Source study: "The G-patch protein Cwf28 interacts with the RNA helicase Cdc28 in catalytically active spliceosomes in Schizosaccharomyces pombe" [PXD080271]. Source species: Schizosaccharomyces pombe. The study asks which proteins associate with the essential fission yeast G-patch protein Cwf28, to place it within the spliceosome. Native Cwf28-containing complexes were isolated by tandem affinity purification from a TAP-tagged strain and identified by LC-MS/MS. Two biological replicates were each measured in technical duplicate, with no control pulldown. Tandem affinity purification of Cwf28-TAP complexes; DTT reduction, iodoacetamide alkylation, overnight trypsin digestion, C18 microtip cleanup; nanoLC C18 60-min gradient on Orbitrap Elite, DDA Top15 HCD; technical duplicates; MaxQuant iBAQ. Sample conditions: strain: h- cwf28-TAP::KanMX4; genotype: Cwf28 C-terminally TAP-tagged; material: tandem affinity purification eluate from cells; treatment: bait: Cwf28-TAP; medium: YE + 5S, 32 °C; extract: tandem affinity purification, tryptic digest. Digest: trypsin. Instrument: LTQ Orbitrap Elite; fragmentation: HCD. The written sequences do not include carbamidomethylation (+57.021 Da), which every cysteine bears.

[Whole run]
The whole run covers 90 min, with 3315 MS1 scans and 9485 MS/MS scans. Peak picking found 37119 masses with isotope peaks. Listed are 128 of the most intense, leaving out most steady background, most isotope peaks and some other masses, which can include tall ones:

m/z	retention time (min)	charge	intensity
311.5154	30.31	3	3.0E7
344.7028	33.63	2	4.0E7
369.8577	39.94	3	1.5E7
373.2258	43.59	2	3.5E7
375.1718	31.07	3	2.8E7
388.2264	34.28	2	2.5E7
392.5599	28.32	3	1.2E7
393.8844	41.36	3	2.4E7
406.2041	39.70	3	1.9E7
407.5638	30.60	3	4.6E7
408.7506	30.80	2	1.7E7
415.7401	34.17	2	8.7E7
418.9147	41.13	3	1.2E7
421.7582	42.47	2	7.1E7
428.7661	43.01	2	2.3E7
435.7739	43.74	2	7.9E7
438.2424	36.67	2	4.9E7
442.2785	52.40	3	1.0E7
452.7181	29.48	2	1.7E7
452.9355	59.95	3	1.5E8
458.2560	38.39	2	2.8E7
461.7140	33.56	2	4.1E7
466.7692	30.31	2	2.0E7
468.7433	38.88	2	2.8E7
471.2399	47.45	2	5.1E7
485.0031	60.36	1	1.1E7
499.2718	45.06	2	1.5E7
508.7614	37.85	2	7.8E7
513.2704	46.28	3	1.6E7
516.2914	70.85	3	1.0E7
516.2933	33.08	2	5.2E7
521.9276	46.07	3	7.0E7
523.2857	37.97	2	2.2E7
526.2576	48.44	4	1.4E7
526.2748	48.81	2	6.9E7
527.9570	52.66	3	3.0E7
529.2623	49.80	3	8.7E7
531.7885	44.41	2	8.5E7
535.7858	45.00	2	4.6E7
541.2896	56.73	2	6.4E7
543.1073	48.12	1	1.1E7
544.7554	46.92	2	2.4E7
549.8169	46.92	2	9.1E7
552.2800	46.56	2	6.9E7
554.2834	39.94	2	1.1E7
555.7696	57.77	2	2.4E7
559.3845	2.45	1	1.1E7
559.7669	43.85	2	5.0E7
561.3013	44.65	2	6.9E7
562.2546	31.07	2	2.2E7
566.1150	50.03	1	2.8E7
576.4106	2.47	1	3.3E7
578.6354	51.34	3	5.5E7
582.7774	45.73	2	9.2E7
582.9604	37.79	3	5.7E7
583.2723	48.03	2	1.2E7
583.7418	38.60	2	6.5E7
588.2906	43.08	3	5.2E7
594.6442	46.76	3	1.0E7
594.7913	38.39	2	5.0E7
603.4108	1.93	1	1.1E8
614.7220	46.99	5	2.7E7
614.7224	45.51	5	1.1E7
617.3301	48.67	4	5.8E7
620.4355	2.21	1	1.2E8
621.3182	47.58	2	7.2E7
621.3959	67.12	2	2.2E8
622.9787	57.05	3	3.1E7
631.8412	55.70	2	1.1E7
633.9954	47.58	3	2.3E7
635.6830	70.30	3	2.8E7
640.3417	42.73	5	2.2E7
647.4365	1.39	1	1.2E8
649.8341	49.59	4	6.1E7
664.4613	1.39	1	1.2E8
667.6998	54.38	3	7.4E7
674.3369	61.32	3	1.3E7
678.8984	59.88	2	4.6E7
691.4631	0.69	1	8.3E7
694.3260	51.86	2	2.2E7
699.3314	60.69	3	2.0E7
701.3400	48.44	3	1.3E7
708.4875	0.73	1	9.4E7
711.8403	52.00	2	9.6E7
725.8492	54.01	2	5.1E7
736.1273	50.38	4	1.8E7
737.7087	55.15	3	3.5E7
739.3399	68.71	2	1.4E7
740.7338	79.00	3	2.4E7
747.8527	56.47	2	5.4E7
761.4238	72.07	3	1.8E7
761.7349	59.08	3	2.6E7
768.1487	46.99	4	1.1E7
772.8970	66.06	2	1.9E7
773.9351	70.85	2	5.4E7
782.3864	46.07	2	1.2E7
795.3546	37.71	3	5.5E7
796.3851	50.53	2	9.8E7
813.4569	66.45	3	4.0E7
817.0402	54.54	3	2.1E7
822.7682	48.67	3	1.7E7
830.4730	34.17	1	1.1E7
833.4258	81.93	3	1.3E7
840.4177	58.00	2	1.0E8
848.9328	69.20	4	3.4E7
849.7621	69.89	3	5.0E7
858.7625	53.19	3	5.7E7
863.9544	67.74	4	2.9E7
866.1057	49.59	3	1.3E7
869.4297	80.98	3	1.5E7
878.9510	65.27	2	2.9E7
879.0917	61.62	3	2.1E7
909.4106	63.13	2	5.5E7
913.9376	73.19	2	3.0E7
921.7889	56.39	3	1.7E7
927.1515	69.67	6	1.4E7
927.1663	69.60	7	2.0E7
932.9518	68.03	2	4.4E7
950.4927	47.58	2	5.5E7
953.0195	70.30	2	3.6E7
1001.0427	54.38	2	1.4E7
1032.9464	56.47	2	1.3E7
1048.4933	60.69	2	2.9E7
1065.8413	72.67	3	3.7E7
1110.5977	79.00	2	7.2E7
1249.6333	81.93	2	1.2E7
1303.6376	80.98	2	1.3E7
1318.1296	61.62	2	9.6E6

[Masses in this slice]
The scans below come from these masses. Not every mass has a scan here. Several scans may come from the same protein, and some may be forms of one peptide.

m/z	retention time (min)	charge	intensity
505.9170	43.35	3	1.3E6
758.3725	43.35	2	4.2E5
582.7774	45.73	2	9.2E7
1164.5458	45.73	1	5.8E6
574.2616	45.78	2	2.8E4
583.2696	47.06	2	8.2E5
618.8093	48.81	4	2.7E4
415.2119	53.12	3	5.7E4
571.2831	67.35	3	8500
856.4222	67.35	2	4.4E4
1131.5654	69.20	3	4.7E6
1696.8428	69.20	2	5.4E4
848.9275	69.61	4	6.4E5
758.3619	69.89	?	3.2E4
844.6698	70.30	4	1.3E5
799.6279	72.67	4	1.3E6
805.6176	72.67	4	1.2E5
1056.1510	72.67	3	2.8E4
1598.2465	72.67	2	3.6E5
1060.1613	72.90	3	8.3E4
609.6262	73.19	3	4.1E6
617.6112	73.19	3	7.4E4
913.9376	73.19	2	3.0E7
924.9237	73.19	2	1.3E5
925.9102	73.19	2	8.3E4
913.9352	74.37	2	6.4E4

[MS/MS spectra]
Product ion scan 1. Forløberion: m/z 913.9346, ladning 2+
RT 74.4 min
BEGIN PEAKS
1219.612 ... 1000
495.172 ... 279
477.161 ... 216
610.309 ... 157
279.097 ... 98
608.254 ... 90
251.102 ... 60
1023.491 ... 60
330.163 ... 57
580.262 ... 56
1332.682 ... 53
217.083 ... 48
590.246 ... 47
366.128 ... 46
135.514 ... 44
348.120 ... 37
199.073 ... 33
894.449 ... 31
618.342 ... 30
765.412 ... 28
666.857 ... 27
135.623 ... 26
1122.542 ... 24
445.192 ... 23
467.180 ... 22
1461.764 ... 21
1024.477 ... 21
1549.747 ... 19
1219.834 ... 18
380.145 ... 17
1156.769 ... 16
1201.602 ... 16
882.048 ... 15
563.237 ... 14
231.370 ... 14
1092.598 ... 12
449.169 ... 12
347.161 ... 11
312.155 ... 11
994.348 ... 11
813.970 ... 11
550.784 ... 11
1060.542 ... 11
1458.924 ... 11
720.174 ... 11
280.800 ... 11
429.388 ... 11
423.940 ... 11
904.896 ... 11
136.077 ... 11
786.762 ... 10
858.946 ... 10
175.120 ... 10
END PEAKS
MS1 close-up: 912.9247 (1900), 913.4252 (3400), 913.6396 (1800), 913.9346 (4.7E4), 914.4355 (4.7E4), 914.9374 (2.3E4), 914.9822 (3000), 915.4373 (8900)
Annotated peaks: y1 at 175.120, y6 at 618.342, y7 at 765.412, y8 at 894.449, y9 at 1023.491, y10 at 1122.542, y11 at 1219.612, y11++ at 610.309, y12 at 1332.682, y12++ at 666.857, y13 at 1461.764, b2 at 279.097, b3 at 366.128, b4 at 495.172, b5 at 608.254, y11-H2O at 1201.602, b3-H2O at 348.120, b4-H2O at 477.161, b5-H2O at 590.246, a2 at 251.102, a4 at 467.180, a5 at 580.262, SE internal at 217.083, SEI-H2O internal at 312.155, SEI internal at 330.163, YSE internal at 380.145, Imm-Y at 136.077
Suggested sequence: DYSEIPVEEFGAAMLR 0.99
Source protein: Pre-mRNA-splicing factor cwf28 (cwf28, O43031)

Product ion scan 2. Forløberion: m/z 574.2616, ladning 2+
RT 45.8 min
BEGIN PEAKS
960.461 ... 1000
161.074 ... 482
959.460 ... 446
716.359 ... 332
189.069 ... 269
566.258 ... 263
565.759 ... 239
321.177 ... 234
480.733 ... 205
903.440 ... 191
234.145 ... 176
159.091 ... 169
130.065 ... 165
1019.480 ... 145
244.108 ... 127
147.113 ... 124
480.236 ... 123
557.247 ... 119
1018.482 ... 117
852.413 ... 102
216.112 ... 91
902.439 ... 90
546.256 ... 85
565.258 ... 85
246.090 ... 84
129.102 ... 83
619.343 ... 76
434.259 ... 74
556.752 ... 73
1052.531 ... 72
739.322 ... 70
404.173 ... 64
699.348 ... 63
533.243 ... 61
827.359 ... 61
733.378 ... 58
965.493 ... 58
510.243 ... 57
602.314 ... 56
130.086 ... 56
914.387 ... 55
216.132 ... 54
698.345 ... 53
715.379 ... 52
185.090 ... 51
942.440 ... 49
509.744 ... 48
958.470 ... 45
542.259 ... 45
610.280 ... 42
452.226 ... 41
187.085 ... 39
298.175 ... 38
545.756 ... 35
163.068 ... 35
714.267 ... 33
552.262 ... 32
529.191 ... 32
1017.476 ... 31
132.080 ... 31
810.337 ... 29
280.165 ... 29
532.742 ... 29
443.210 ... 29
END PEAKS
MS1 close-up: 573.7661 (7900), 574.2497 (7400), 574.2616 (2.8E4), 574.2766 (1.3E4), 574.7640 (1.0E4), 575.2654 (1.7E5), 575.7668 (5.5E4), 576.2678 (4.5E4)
Annotated peaks: y1 at 147.113, y2 at 234.145, y3 at 321.177, y4 at 434.259, y6 at 619.343, y7 at 716.359, y8 at 902.439, y9 at 959.460, y9++ at 480.236, y10++ at 545.756, b2 at 189.069, b3 at 246.090, b5 at 529.191, b7 at 714.267, b8 at 827.359, b9 at 914.387, y1-H2O at 129.102, y1-NH3 at 130.086, y2-H2O at 216.132, y6-NH3 at 602.314, y7-H2O at 698.345, y8-NH3++ at 443.210, y9-NH3 at 942.440, b8-NH3 at 810.337, a2 at 161.074, precursor-H2O++ at 565.258, precursor-NH3++ at 565.759, GW-CO internal at 216.112, GW internal at 244.108, Imm-W at 159.091, precursor-NH3++ isotope at 566.258
Suggested sequence: GMGWN[Ammonia-loss]GQLSSK 0.60 or GMGWNGQ[Ammonia-loss]LSSK 0.10
The site of the modification is ambiguous.
Source protein: Pre-mRNA-splicing factor cwf28 (cwf28, O43031), if the peptide is right

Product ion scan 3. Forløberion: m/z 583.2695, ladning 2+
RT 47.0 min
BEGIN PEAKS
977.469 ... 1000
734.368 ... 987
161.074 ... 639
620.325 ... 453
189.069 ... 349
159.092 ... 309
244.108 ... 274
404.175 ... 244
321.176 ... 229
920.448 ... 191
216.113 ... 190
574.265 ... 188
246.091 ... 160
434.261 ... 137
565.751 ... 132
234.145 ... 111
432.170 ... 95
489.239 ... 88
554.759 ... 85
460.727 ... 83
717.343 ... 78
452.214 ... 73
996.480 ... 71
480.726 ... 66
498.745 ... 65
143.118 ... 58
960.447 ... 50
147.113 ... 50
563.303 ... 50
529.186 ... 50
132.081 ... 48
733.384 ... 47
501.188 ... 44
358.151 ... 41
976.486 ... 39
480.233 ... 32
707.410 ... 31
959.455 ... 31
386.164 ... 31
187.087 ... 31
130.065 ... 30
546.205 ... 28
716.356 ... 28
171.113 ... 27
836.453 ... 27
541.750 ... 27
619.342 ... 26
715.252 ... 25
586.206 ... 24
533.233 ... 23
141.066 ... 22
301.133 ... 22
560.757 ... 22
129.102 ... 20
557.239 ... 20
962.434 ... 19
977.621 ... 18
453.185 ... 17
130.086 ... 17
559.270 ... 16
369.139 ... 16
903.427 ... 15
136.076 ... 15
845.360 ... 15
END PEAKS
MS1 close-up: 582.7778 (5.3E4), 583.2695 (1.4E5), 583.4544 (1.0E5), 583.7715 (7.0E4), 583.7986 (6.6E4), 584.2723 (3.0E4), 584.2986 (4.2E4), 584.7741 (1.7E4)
Annotated peaks: y1 at 147.113, y2 at 234.145, y3 at 321.176, y4 at 434.261, y5 at 563.303, y6 at 620.325, y7 at 734.368, y8 at 920.448, y8++ at 460.727, y9 at 977.469, y9++ at 489.239, y10++ at 554.759, b2 at 189.069, b3 at 246.091, b4 at 432.170, b8 at 845.360, y1-H2O at 129.102, y1-NH3 at 130.086, y7-H2O at 716.356, y7-NH3 at 717.343, y8-NH3 at 903.427, y8-NH3++ at 452.214, y9-H2O at 959.455, y9-NH3 at 960.447, y9-H2O++ at 480.233, y9-NH3++ at 480.726, b5-NH3 at 529.186, b6-NH3 at 586.206, b7-NH3 at 715.252, a2 at 161.074, a4 at 404.175, precursor-H2O++ at 574.265, GW-CO internal at 216.113, GW internal at 244.108, GWN internal at 358.151, Imm-W at 159.092
Suggested sequence: GMGWNGQ[Deamidated]LSSK 0.99
Source protein: Pre-mRNA-splicing factor cwf28 (cwf28, O43031)

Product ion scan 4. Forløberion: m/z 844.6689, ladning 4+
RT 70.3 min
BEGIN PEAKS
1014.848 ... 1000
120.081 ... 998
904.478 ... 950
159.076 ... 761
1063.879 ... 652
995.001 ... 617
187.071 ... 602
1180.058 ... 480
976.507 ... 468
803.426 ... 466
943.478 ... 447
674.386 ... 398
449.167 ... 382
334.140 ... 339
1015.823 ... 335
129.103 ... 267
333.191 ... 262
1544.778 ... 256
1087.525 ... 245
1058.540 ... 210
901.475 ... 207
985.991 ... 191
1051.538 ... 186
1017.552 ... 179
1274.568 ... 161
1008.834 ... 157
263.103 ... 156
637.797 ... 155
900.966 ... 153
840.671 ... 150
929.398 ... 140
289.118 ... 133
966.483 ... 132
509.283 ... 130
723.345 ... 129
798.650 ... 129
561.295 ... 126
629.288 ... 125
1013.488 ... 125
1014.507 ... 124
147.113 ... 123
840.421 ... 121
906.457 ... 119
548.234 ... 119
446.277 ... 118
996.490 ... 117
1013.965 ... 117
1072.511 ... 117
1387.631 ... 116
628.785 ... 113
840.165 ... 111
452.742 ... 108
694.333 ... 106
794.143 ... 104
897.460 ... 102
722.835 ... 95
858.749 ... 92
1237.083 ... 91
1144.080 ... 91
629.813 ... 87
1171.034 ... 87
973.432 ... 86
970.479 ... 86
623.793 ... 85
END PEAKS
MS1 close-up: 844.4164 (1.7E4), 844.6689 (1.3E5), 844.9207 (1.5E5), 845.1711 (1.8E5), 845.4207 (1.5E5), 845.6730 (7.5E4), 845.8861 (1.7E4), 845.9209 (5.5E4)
Annotated peaks: y1 at 147.113, y2 at 333.191, y3 at 446.277, y4 at 561.295, y5 at 674.386, y6 at 803.426, y7 at 904.478, y7++ at 452.742, y8 at 1017.552, y8++ at 509.283, y13 at 1544.778, y16++ at 900.966, y17++ at 966.483, y18++ at 995.001, y19++ at 1051.538, y25+++ at 943.478, y26+++ at 976.507, y27+++ at 1014.848, y28+++ at 1063.879, b2 at 187.071, b3 at 334.140, b4 at 449.167, b5 at 548.234, b8 at 929.398, b11 at 1274.568, b11++ at 637.797, b12++ at 694.333, b13++ at 722.835, b19++ at 1014.507, b22++ at 1180.058, y1-H2O at 129.103, y18-H2O++ at 985.991, b11-H2O++ at 628.785, b11-NH3++ at 629.288, b22-H2O++ at 1171.034, a2 at 159.076, precursor-H2O++++ at 840.165, precursor-NH3++++ at 840.421, FD internal at 263.103, Imm-F at 120.081, precursor-NH3++++ isotope at 840.671, y16++ isotope at 901.475
Suggested sequence: DAFDVN[Ammonia-loss]QRPTFLGMGAKPVDSELTELDIWK 0.45 or DAFDVNQ[Ammonia-loss]RPTFLGMGAKPVDSELTELDIWK 0.25
The site of the modification is ambiguous.
Source protein: Pre-mRNA-splicing factor cwf28 (cwf28, O43031), if the peptide is right

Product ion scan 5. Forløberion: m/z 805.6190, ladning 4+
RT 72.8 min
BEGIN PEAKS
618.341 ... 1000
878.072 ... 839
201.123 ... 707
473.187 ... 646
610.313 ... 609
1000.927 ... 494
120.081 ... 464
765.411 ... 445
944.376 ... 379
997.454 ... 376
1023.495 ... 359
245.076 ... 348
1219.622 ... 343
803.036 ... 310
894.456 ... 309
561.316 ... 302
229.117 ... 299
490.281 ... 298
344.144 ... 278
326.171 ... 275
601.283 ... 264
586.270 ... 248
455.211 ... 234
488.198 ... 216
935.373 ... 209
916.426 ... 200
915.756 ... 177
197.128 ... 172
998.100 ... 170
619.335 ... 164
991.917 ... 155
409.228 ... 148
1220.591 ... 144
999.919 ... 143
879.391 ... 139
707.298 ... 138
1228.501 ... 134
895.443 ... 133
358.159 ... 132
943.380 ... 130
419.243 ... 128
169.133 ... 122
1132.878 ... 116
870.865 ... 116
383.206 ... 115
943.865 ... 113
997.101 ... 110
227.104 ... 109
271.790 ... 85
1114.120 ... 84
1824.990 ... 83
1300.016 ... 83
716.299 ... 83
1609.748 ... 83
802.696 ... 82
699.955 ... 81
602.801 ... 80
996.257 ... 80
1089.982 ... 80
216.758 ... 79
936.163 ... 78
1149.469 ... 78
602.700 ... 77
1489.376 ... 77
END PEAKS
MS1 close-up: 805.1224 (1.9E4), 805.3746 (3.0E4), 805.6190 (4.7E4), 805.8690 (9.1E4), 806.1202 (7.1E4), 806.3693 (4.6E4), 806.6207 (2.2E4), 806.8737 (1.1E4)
Annotated peaks: y3 at 419.243, y4 at 490.281, y5 at 561.316, y6 at 618.341, y7 at 765.411, y7++ at 383.206, y8 at 894.456, y9 at 1023.495, y11 at 1219.622, y11++ at 610.313, y24+++ at 916.426, b2 at 229.117, b3 at 344.144, b4 at 473.187, b5 at 586.270, b16++ at 944.376, b17++ at 1000.927, b15-H2O++ at 870.865, b16-H2O++ at 935.373, b17-H2O++ at 991.917, b19-H2O++ at 1089.982, a2 at 201.123, PV-CO internal at 169.133, PV internal at 197.128, PE internal at 227.104, DE internal at 245.076, PVE internal at 326.171, IDE internal at 358.159, DELP internal at 455.211, Imm-F at 120.081
Suggested sequence: DIDELPEPSNMKDYSEIPVEEFGAAMLR plus an aluminium ion in place of three protons (+23.958 Da), site not determined 0.40
Source protein: Pre-mRNA-splicing factor cwf28 (cwf28, O43031), if the peptide is right

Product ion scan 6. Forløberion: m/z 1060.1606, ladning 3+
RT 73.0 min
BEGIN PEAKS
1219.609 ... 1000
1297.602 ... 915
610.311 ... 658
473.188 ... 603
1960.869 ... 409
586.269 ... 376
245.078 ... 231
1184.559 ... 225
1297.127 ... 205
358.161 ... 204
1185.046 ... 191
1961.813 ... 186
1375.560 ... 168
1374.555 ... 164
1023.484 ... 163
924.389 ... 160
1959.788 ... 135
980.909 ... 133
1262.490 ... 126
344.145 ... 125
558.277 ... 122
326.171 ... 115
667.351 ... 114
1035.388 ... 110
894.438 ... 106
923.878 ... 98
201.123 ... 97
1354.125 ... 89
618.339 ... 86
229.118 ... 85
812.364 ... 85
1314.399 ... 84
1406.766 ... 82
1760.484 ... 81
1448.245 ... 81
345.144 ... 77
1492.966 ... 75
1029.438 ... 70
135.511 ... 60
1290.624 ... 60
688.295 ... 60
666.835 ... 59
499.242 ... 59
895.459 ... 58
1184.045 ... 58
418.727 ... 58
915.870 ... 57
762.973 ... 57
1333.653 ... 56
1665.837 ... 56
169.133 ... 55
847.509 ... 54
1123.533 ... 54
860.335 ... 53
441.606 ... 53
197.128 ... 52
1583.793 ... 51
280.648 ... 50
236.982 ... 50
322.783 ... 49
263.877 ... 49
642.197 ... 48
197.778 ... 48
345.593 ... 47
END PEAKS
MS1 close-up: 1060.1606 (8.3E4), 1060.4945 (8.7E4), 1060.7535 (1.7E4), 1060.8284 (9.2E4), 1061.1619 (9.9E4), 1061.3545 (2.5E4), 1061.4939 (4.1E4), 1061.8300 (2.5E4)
Annotated peaks: y6 at 618.339, y8 at 894.438, y9 at 1023.484, y11 at 1219.609, y11++ at 610.311, y21++ at 1184.045, b2 at 229.118, b3 at 344.145, b4 at 473.188, b5 at 586.269, b7 at 812.364, b16++ at 923.878, a2 at 201.123, a5 at 558.277, PVE internal at 326.171, IDE internal at 358.161
Suggested sequence: DIDELPEPSN[Ammonia-loss]MKDYSEIPVEEFGAAMLR 0.35
Source protein: Pre-mRNA-splicing factor cwf28 (cwf28, O43031), if the peptide is right

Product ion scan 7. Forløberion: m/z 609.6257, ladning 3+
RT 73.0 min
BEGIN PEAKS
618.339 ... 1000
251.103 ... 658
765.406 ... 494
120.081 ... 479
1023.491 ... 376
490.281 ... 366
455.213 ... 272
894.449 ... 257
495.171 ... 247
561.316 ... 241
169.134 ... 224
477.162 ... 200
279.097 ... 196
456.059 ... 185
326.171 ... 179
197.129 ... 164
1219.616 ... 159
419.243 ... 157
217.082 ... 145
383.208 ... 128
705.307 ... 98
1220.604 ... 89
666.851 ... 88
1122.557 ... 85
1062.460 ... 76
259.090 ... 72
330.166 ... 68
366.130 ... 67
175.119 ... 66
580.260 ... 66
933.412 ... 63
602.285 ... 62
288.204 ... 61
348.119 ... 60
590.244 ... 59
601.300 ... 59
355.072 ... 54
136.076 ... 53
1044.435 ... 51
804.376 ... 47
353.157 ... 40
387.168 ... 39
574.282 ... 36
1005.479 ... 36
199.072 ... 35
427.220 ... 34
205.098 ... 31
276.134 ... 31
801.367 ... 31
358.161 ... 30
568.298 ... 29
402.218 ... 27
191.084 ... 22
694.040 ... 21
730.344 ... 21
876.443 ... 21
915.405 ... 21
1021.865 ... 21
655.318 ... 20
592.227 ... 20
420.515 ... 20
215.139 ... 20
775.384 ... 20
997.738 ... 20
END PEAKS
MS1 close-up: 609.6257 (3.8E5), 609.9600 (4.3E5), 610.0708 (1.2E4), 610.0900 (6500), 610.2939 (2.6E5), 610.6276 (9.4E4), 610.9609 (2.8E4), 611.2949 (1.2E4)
The same neutral mass as scan 1, at another charge. Shared peaks include that scan's y1, y6, y7, y8, y9, y10, y11 and y12++.
Annotated peaks: y1 at 175.119, y2 at 288.204, y3 at 419.243, y4 at 490.281, y5 at 561.316, y6 at 618.339, y7 at 765.406, y7++ at 383.208, y8 at 894.449, y9 at 1023.491, y10 at 1122.557, y11 at 1219.616, y12++ at 666.851, b2 at 279.097, b3 at 366.130, b4 at 495.171, b6 at 705.307, b7 at 804.376, b8 at 933.412, b9 at 1062.460, y3-NH3 at 402.218, y8-H2O at 876.443, y9-H2O at 1005.479, y11-H2O++ at 601.300, b3-H2O at 348.119, b4-H2O at 477.162, b5-H2O at 590.244, b8-H2O at 915.405, a2 at 251.103, PV-CO internal at 169.134, PV internal at 197.129, SE-H2O internal at 199.072, FG internal at 205.098, SE internal at 217.082, EE internal at 259.090, FGA internal at 276.134, PVE internal at 326.171, SEI internal at 330.166, VEE internal at 358.161, SEIP internal at 427.220, PVEE internal at 455.213, PVEEF internal at 602.285, Imm-F at 120.081, Imm-Y at 136.076
Suggested sequence: DYSEIPVEEFGAAMLR 0.99
Source protein: Pre-mRNA-splicing factor cwf28 (cwf28, O43031)

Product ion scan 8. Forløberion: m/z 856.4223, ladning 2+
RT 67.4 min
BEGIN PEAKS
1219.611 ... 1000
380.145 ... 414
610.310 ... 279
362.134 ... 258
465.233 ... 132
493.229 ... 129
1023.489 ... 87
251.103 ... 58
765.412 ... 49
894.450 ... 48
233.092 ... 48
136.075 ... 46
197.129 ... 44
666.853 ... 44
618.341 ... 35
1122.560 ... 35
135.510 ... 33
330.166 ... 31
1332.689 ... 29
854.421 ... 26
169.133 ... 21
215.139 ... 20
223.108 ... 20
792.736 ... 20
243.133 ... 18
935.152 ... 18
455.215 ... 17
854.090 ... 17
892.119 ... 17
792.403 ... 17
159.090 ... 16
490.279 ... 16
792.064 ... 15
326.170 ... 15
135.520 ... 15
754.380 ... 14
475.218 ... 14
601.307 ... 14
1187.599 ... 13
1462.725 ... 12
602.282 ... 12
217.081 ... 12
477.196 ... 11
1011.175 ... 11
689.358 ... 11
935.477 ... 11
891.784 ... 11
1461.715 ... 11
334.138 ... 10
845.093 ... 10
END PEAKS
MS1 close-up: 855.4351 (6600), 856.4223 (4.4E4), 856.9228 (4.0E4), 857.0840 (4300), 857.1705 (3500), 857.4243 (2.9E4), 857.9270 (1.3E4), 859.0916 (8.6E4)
Against scan 1, the neutral mass is about 115.02 Da lighter. Shared peaks include that scan's y7, y8, y9, y10, y11, y11++, y12 and y12++. Moved by the same mass: that scan's b3 to 251.103 (b2 here), b4 to 380.145 (b3 here), b5 to 493.229 (b4 here).
Annotated peaks: y4 at 490.279, y6 at 618.341, y7 at 765.412, y8 at 894.450, y9 at 1023.489, y10 at 1122.560, y11 at 1219.611, y11++ at 610.310, y12 at 1332.689, y12++ at 666.853, b2 at 251.103, b3 at 380.145, b4 at 493.229, y6-NH3 at 601.307, b2-H2O at 233.092, b3-H2O at 362.134, b4-H2O at 475.218, a2 at 223.108, a4 at 465.233, PV-CO internal at 169.133, PV internal at 197.129, EI-CO internal at 215.139, SE internal at 217.081, EI internal at 243.133, PVE internal at 326.170, SEI internal at 330.166, EFG internal at 334.138, PVEE internal at 455.215, PVEEF internal at 602.282, Imm-Y at 136.075
Suggested sequence: YSEIPVEEFGAAMLR 0.99
Source protein: Pre-mRNA-splicing factor cwf28 (cwf28, O43031)

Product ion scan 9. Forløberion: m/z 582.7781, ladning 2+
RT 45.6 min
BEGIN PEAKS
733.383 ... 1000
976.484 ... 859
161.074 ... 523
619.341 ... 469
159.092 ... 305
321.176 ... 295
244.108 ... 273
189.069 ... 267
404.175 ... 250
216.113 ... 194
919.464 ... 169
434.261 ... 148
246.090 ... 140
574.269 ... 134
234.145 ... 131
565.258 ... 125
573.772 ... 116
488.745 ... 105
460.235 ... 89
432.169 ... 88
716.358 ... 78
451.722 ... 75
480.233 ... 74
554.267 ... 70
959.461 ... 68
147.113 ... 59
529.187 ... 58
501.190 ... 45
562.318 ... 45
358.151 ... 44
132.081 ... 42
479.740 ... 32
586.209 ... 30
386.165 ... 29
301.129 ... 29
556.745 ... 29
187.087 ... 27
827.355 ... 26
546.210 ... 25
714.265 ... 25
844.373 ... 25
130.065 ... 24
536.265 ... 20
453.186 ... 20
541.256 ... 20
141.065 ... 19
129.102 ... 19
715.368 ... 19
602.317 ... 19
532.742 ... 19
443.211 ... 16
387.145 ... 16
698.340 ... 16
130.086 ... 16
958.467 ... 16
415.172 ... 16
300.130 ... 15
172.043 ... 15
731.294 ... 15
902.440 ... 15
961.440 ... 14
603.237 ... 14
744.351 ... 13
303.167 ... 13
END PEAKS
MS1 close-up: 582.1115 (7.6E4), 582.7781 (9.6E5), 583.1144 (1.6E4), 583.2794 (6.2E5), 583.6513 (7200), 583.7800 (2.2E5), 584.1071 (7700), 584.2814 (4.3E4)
Compared with scan 3, the neutral mass is about 0.98 Da lighter. Recurring here: that scan's b2, b3, b4, y1, y2, y3 and y4. Shifted by that mass: scan 3's b8 to 844.373, y5 to 562.318, y6 to 619.341, y7 to 733.383, y8 to 919.464.
Annotated peaks: y1 at 147.113, y2 at 234.145, y3 at 321.176, y4 at 434.261, y5 at 562.318, y6 at 619.341, y7 at 733.383, y8 at 919.464, y8++ at 460.235, y9 at 976.484, y9++ at 488.745, y10++ at 554.267, b2 at 189.069, b3 at 246.090, b4 at 432.169, b5 at 546.210, b6 at 603.237, b7 at 731.294, b8 at 844.373, y1-H2O at 129.102, y1-NH3 at 130.086, y3-H2O at 303.167, y6-NH3 at 602.317, y7-H2O at 715.368, y7-NH3 at 716.358, y8-NH3 at 902.440, y8-NH3++ at 451.722, y9-H2O at 958.467, y9-NH3 at 959.461, y9-H2O++ at 479.740, y9-NH3++ at 480.233, b5-NH3 at 529.187, b6-NH3 at 586.209, b7-NH3 at 714.265, b8-NH3 at 827.355, a2 at 161.074, a4 at 404.175, precursor-H2O++ at 573.772, precursor-NH3++ at 574.269, GW-CO internal at 216.113, GW internal at 244.108, NGQ internal at 300.130, WN internal at 301.129, GWN internal at 358.151, GWNG internal at 415.172, Imm-W at 159.092
Suggested sequence: GMGWNGQLSSK 0.99
Source protein: Pre-mRNA-splicing factor cwf28 (cwf28, O43031)

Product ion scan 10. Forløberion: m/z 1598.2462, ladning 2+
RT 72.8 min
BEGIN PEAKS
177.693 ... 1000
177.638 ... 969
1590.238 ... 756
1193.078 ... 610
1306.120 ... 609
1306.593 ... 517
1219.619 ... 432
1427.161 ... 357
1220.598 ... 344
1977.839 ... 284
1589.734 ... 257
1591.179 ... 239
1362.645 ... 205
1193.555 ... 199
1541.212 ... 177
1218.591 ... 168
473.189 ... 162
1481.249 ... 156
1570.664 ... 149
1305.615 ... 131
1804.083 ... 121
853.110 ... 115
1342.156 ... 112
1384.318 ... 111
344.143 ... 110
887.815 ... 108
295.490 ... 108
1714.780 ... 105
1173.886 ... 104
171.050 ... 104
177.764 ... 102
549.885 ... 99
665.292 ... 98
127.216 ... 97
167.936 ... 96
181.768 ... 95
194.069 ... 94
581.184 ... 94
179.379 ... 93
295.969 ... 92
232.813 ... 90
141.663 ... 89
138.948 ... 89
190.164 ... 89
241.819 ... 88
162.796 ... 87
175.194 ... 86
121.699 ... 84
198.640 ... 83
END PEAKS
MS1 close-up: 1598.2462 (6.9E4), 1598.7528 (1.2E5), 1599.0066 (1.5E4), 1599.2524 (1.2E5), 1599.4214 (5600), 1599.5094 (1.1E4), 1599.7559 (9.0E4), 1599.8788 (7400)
Annotated peaks: y11 at 1219.619, y23++ at 1305.615, b3 at 344.143, b4 at 473.189, precursor-NH3++ at 1589.734, precursor-NH3++ isotope at 1590.238
Suggested sequence: DIDELPEPSNMKDYSEIPVEEFGAAMLR 0.60
Source protein: Pre-mRNA-splicing factor cwf28 (cwf28, O43031), if the peptide is right

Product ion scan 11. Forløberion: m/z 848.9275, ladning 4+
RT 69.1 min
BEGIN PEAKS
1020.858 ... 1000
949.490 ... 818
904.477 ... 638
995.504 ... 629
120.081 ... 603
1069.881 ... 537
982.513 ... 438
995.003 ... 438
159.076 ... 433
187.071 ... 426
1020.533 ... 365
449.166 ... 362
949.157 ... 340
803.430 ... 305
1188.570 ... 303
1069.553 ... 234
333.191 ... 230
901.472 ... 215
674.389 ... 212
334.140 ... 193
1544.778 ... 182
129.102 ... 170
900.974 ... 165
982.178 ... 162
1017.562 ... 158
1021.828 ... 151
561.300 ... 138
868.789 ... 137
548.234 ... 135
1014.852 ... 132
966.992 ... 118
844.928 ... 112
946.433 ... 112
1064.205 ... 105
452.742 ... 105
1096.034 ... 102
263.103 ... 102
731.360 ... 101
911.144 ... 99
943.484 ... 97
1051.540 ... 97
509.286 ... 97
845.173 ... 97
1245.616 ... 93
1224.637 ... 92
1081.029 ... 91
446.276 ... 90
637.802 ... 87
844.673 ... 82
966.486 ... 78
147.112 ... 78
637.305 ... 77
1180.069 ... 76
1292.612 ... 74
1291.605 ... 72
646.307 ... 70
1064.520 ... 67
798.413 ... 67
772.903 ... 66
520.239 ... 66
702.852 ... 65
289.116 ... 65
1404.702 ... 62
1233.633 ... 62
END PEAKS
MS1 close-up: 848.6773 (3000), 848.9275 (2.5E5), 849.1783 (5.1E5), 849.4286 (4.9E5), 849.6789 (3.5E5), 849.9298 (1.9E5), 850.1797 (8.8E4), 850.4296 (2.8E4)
Annotated peaks: y1 at 147.112, y2 at 333.191, y3 at 446.276, y4 at 561.300, y5 at 674.389, y6 at 803.430, y7 at 904.477, y7++ at 452.742, y8 at 1017.562, y8++ at 509.286, y10 at 1233.633, y13 at 1544.778, y13++ at 772.903, y16++ at 900.974, y17++ at 966.486, y18++ at 995.003, y19++ at 1051.540, y24+++ at 911.144, y25+++ at 949.157, y26+++ at 982.178, y27+++ at 1020.533, y28+++ at 1069.553, b2 at 187.071, b3 at 334.140, b4 at 449.166, b5 at 548.234, b8 at 946.433, b11 at 1291.605, b11++ at 646.307, b12 at 1404.702, b12++ at 702.852, b13++ at 731.360, b22++ at 1188.570, y1-H2O at 129.102, b11-H2O++ at 637.305, a2 at 159.076, a5 at 520.239, precursor-NH3++++ at 844.673, FD internal at 263.103, Imm-F at 120.081, b11-H2O++ isotope at 637.802, precursor-NH3++++ isotope at 844.928, precursor-NH3++++ 2nd isotope at 845.173, y16++ isotope at 901.472, y25+++ isotope at 949.490, y17++ isotope at 966.992, y26+++ isotope at 982.513, y18++ isotope at 995.504, y28+++ isotope at 1069.881, b11 isotope at 1292.612
Suggested sequence: DAFDVNQRPTFLGMGAKPVDSELTELDIWK 0.99
Source protein: Pre-mRNA-splicing factor cwf28 (cwf28, O43031)

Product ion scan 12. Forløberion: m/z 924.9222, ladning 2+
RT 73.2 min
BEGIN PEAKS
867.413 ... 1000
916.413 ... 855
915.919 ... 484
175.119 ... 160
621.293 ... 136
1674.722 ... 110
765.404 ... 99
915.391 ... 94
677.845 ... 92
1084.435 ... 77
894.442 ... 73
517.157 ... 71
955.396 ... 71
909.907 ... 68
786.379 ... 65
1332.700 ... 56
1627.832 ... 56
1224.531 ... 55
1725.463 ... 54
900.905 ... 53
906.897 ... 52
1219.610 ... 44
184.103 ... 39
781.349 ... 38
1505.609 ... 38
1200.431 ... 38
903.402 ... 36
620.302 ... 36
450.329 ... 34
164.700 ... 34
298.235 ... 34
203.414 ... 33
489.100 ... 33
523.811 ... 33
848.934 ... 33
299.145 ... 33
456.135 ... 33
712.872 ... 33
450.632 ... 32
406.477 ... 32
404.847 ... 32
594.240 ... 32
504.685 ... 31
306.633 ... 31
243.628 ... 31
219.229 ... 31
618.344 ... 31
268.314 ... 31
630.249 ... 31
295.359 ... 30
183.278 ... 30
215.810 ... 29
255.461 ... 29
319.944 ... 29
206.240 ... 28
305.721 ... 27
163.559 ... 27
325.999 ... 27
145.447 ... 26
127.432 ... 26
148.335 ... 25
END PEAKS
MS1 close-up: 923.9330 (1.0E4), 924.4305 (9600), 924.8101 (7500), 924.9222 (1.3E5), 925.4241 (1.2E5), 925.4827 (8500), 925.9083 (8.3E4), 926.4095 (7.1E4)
Annotated peaks: none
Suggested sequence: unassigned

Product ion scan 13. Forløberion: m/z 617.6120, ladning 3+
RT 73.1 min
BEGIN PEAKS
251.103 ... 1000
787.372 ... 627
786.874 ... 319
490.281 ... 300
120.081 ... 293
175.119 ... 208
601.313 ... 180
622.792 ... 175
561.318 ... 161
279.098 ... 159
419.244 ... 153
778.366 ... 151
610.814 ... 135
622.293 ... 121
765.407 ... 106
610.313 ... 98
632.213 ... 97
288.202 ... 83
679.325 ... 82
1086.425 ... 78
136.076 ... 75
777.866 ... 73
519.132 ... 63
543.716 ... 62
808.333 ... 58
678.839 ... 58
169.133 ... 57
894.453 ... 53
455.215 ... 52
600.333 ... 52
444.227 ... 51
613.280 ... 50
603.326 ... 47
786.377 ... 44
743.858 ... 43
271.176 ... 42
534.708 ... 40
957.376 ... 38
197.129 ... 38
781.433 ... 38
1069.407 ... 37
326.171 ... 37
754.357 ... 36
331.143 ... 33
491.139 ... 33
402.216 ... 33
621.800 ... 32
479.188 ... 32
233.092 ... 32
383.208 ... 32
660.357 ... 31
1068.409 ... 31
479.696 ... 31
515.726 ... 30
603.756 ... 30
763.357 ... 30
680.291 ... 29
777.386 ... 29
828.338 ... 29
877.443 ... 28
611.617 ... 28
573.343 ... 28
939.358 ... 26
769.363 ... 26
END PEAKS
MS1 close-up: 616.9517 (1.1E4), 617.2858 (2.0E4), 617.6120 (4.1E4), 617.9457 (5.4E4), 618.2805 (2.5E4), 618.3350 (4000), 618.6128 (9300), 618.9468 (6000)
Against scan 7, the neutral mass is about 23.96 Da heavier. Recurring here: scan 7's y1, y2, y3, y4, y5, y7, y7++ and y8. Shifted by that mass: scan 7's b4 to 519.132, b7 to 828.338, b8 to 957.376, b9 to 1086.425.
Annotated peaks: y1 at 175.119, y2 at 288.202, y3 at 419.244, y4 at 490.281, y5 at 561.318, y7 at 765.407, y7++ at 383.208, y8 at 894.453, y11++ at 610.313, y14++ at 786.874, b2 at 279.098, b4 at 519.132, b5 at 632.213, b7 at 828.338, b8 at 957.376, b9 at 1086.425, y2-NH3 at 271.176, y3-NH3 at 402.216, y6-NH3 at 601.313, y14-H2O++ at 777.866, y14-NH3++ at 778.366, b8-H2O at 939.358, b9-H2O at 1068.409, a2 at 251.103, a4 at 491.139, precursor-H2O+++ at 611.617, PV-CO internal at 169.133, PV internal at 197.129, PVE internal at 326.171, GAAM internal at 331.143, PVEE internal at 455.215, Imm-F at 120.081, Imm-Y at 136.076, y11++ isotope at 610.814, b9-H2O isotope at 1069.407
Suggested sequence: DYSEIPVEEFGAAMLR plus an aluminium ion in place of three protons (+23.958 Da), site not determined 0.90
Source protein: Pre-mRNA-splicing factor cwf28 (cwf28, O43031)

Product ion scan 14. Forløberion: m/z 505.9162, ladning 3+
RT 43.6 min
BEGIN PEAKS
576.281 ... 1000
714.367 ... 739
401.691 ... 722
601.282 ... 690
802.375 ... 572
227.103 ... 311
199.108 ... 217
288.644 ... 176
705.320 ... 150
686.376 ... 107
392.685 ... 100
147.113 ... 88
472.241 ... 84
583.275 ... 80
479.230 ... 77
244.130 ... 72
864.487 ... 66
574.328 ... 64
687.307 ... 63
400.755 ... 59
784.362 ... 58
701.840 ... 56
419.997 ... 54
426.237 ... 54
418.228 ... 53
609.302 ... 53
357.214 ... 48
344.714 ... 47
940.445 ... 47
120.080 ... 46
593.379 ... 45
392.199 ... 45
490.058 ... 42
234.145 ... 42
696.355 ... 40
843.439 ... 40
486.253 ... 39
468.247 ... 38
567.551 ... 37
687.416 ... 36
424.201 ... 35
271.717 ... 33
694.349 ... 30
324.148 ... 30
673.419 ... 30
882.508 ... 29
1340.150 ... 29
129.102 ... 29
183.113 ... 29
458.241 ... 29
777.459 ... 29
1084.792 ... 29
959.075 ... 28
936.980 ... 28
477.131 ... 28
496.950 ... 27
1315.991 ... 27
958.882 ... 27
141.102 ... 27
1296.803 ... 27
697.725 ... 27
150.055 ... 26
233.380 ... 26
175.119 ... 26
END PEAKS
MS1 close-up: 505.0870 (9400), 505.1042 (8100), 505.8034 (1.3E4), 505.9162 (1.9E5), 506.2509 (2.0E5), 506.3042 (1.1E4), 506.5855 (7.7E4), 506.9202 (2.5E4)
Annotated peaks: y1 at 147.113, y3 at 392.199, y4 at 479.230, y5 at 576.281, y5++ at 288.644, y6 at 705.320, y7 at 802.375, y7++ at 401.691, b2 at 244.130, b3 at 357.214, b4 at 472.241, b5 at 601.282, b6 at 714.367, y1-H2O at 129.102, y6-H2O at 687.307, y7-H2O at 784.362, y7-H2O++ at 392.685, b2-NH3 at 227.103, b5-H2O at 583.275, b6-H2O at 696.355, a6 at 686.376
Suggested sequence: KDIDELPEPSNMK 0.99
Source protein: Pre-mRNA-splicing factor cwf28 (cwf28, O43031)

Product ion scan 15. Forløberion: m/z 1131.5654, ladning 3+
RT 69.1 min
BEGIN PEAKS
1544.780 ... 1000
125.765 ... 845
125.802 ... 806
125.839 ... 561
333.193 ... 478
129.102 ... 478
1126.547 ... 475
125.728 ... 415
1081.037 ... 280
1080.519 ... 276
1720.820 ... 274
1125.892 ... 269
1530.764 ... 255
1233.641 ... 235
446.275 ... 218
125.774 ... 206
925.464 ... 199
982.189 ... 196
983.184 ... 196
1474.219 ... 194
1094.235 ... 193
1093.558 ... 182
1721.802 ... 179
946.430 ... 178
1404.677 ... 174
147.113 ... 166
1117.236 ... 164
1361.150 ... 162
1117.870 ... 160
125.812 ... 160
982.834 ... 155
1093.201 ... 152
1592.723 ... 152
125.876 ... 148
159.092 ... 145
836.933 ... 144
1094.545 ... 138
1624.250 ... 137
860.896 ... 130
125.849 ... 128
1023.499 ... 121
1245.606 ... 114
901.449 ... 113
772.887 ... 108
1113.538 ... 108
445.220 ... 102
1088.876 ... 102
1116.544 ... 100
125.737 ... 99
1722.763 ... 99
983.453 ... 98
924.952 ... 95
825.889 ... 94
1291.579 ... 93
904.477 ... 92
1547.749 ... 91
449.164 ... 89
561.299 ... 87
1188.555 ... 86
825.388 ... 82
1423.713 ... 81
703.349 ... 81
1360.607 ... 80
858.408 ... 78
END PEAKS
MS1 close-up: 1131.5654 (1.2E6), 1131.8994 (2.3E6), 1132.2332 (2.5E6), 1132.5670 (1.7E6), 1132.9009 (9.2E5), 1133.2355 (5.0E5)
Same neutral mass as scan 11, in a different charge state and at about the same time. Shared peaks include scan 11's y1, y2, y3, y4, y7, y10, y13 and y13++.
Annotated peaks: y1 at 147.113, y2 at 333.193, y3 at 446.275, y4 at 561.299, y7 at 904.477, y10 at 1233.641, y13 at 1544.780, y13++ at 772.887, y14++ at 836.933, b4 at 449.164, b8 at 946.430, b11 at 1291.579, b12 at 1404.677, b14 at 1592.723, b15++ at 825.388, b16 at 1720.820, b16++ at 860.896, b17++ at 924.952, b20++ at 1080.519, b22++ at 1188.555, b27++ at 1474.219, b28++ at 1530.764, y1-H2O at 129.102, y20-NH3++ at 1116.544, b10-H2O at 1126.547, precursor-NH3+++ at 1125.892, Imm-W at 159.092, b15++ isotope at 825.889
Suggested sequence: DAFDVNQRPTFLGMGAKPVDSELTELDIWK 0.90
Source protein: Pre-mRNA-splicing factor cwf28 (cwf28, O43031)

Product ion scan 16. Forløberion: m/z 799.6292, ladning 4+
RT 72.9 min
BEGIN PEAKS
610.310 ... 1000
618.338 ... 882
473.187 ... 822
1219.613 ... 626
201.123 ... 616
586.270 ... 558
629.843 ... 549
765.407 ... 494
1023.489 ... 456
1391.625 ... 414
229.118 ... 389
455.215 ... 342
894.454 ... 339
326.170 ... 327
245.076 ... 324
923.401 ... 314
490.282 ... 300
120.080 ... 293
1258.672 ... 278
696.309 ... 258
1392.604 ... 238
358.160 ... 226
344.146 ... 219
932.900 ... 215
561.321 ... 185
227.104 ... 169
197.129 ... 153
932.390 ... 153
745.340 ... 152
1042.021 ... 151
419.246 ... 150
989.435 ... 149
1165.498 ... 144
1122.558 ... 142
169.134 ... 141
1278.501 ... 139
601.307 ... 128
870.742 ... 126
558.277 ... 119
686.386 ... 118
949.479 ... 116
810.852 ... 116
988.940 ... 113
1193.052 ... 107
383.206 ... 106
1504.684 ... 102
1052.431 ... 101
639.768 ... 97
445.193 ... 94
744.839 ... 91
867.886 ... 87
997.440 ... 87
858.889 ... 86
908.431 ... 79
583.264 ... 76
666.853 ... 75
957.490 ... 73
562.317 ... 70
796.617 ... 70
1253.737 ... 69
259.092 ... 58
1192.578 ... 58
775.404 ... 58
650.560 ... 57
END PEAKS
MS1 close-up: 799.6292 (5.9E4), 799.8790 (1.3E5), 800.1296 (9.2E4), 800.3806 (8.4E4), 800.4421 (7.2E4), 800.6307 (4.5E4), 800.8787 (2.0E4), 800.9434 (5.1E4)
Compared with scan 7, the neutral mass is about 1368.63 Da heavier. Recurring here: scan 7's y6, y7, y7++, y8, y9, y10, y11 and y12++.
Annotated peaks: y3 at 419.246, y4 at 490.282, y5 at 561.321, y6 at 618.338, y7 at 765.407, y7++ at 383.206, y8 at 894.454, y9 at 1023.489, y10 at 1122.558, y11 at 1219.613, y11++ at 610.310, y12++ at 666.853, y21++ at 1192.578, y23+++ at 870.742, y24+++ at 908.431, b2 at 229.118, b3 at 344.146, b4 at 473.187, b5 at 586.270, b15++ at 867.886, b16++ at 932.390, b17++ at 988.940, y6-NH3 at 601.307, b16-H2O++ at 923.401, a2 at 201.123, a4 at 445.193, a5 at 558.277, PV-CO internal at 169.134, PV internal at 197.129, PE internal at 227.104, DE internal at 245.076, EE internal at 259.092, PVE internal at 326.170, IDE internal at 358.160, DELP internal at 455.215, Imm-F at 120.080, b16++ isotope at 932.900, b17++ isotope at 989.435
Suggested sequence: DIDELPEPSNMKDYSEIPVEEFGAAMLR 0.99
Source protein: Pre-mRNA-splicing factor cwf28 (cwf28, O43031)

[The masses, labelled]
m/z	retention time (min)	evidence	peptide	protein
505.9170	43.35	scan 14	KDIDELPEPSNMK	cwf28
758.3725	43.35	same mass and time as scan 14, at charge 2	KDIDELPEPSNMK	cwf28
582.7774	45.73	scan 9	GMGWNGQLSSK	cwf28
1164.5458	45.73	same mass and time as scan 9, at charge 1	GMGWNGQLSSK	cwf28
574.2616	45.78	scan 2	GMGWN[Ammonia-loss]GQLSSK (uncertain)	cwf28, if the peptide is right
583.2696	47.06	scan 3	GMGWNGQ[Deamidated]LSSK	cwf28
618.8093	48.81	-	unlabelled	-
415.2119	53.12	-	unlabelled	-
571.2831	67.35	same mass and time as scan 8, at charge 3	YSEIPVEEFGAAMLR	cwf28
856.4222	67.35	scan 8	YSEIPVEEFGAAMLR	cwf28
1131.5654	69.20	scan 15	DAFDVNQRPTFLGMGAKPVDSELTELDIWK	cwf28
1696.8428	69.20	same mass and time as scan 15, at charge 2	DAFDVNQRPTFLGMGAKPVDSELTELDIWK	cwf28
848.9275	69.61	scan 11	DAFDVNQRPTFLGMGAKPVDSELTELDIWK	cwf28
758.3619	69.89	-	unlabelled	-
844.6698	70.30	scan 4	DAFDVN[Ammonia-loss]QRPTFLGMGAKPVDSELTELDIWK (only a guess)	cwf28, if the peptide is right
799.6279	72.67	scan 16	DIDELPEPSNMKDYSEIPVEEFGAAMLR	cwf28
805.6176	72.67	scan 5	DIDELPEPSNMKDYSEIPVEEFGAAMLR with an aluminium ion in place of three protons (+23.958 Da); the site is not settled (only a guess)	cwf28, if the peptide is right
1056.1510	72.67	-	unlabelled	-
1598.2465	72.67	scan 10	DIDELPEPSNMKDYSEIPVEEFGAAMLR (uncertain)	cwf28, if the peptide is right
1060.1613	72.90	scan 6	DIDELPEPSN[Ammonia-loss]MKDYSEIPVEEFGAAMLR (only a guess)	cwf28, if the peptide is right
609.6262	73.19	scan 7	DYSEIPVEEFGAAMLR	cwf28
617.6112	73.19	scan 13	DYSEIPVEEFGAAMLR with an aluminium ion in place of three protons (+23.958 Da); the site is not settled	cwf28
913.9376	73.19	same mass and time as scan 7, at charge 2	DYSEIPVEEFGAAMLR	cwf28
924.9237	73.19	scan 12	unlabelled	-
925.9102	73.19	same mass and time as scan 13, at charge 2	DYSEIPVEEFGAAMLR, carrying an aluminium ion in place of three protons (+23.958 Da) at an undetermined site	cwf28
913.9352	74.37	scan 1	DYSEIPVEEFGAAMLR	cwf28

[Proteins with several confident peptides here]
- Scans 1, 3, 7, 8, 9, 11, 13, 14, 15 and 16: 6 peptides of Pre-mRNA-splicing factor cwf28 (cwf28, O43031). These scans cover residues 174-243 of its 381 residues. Scans 2, 4, 5, 6 and 10 may belong here too.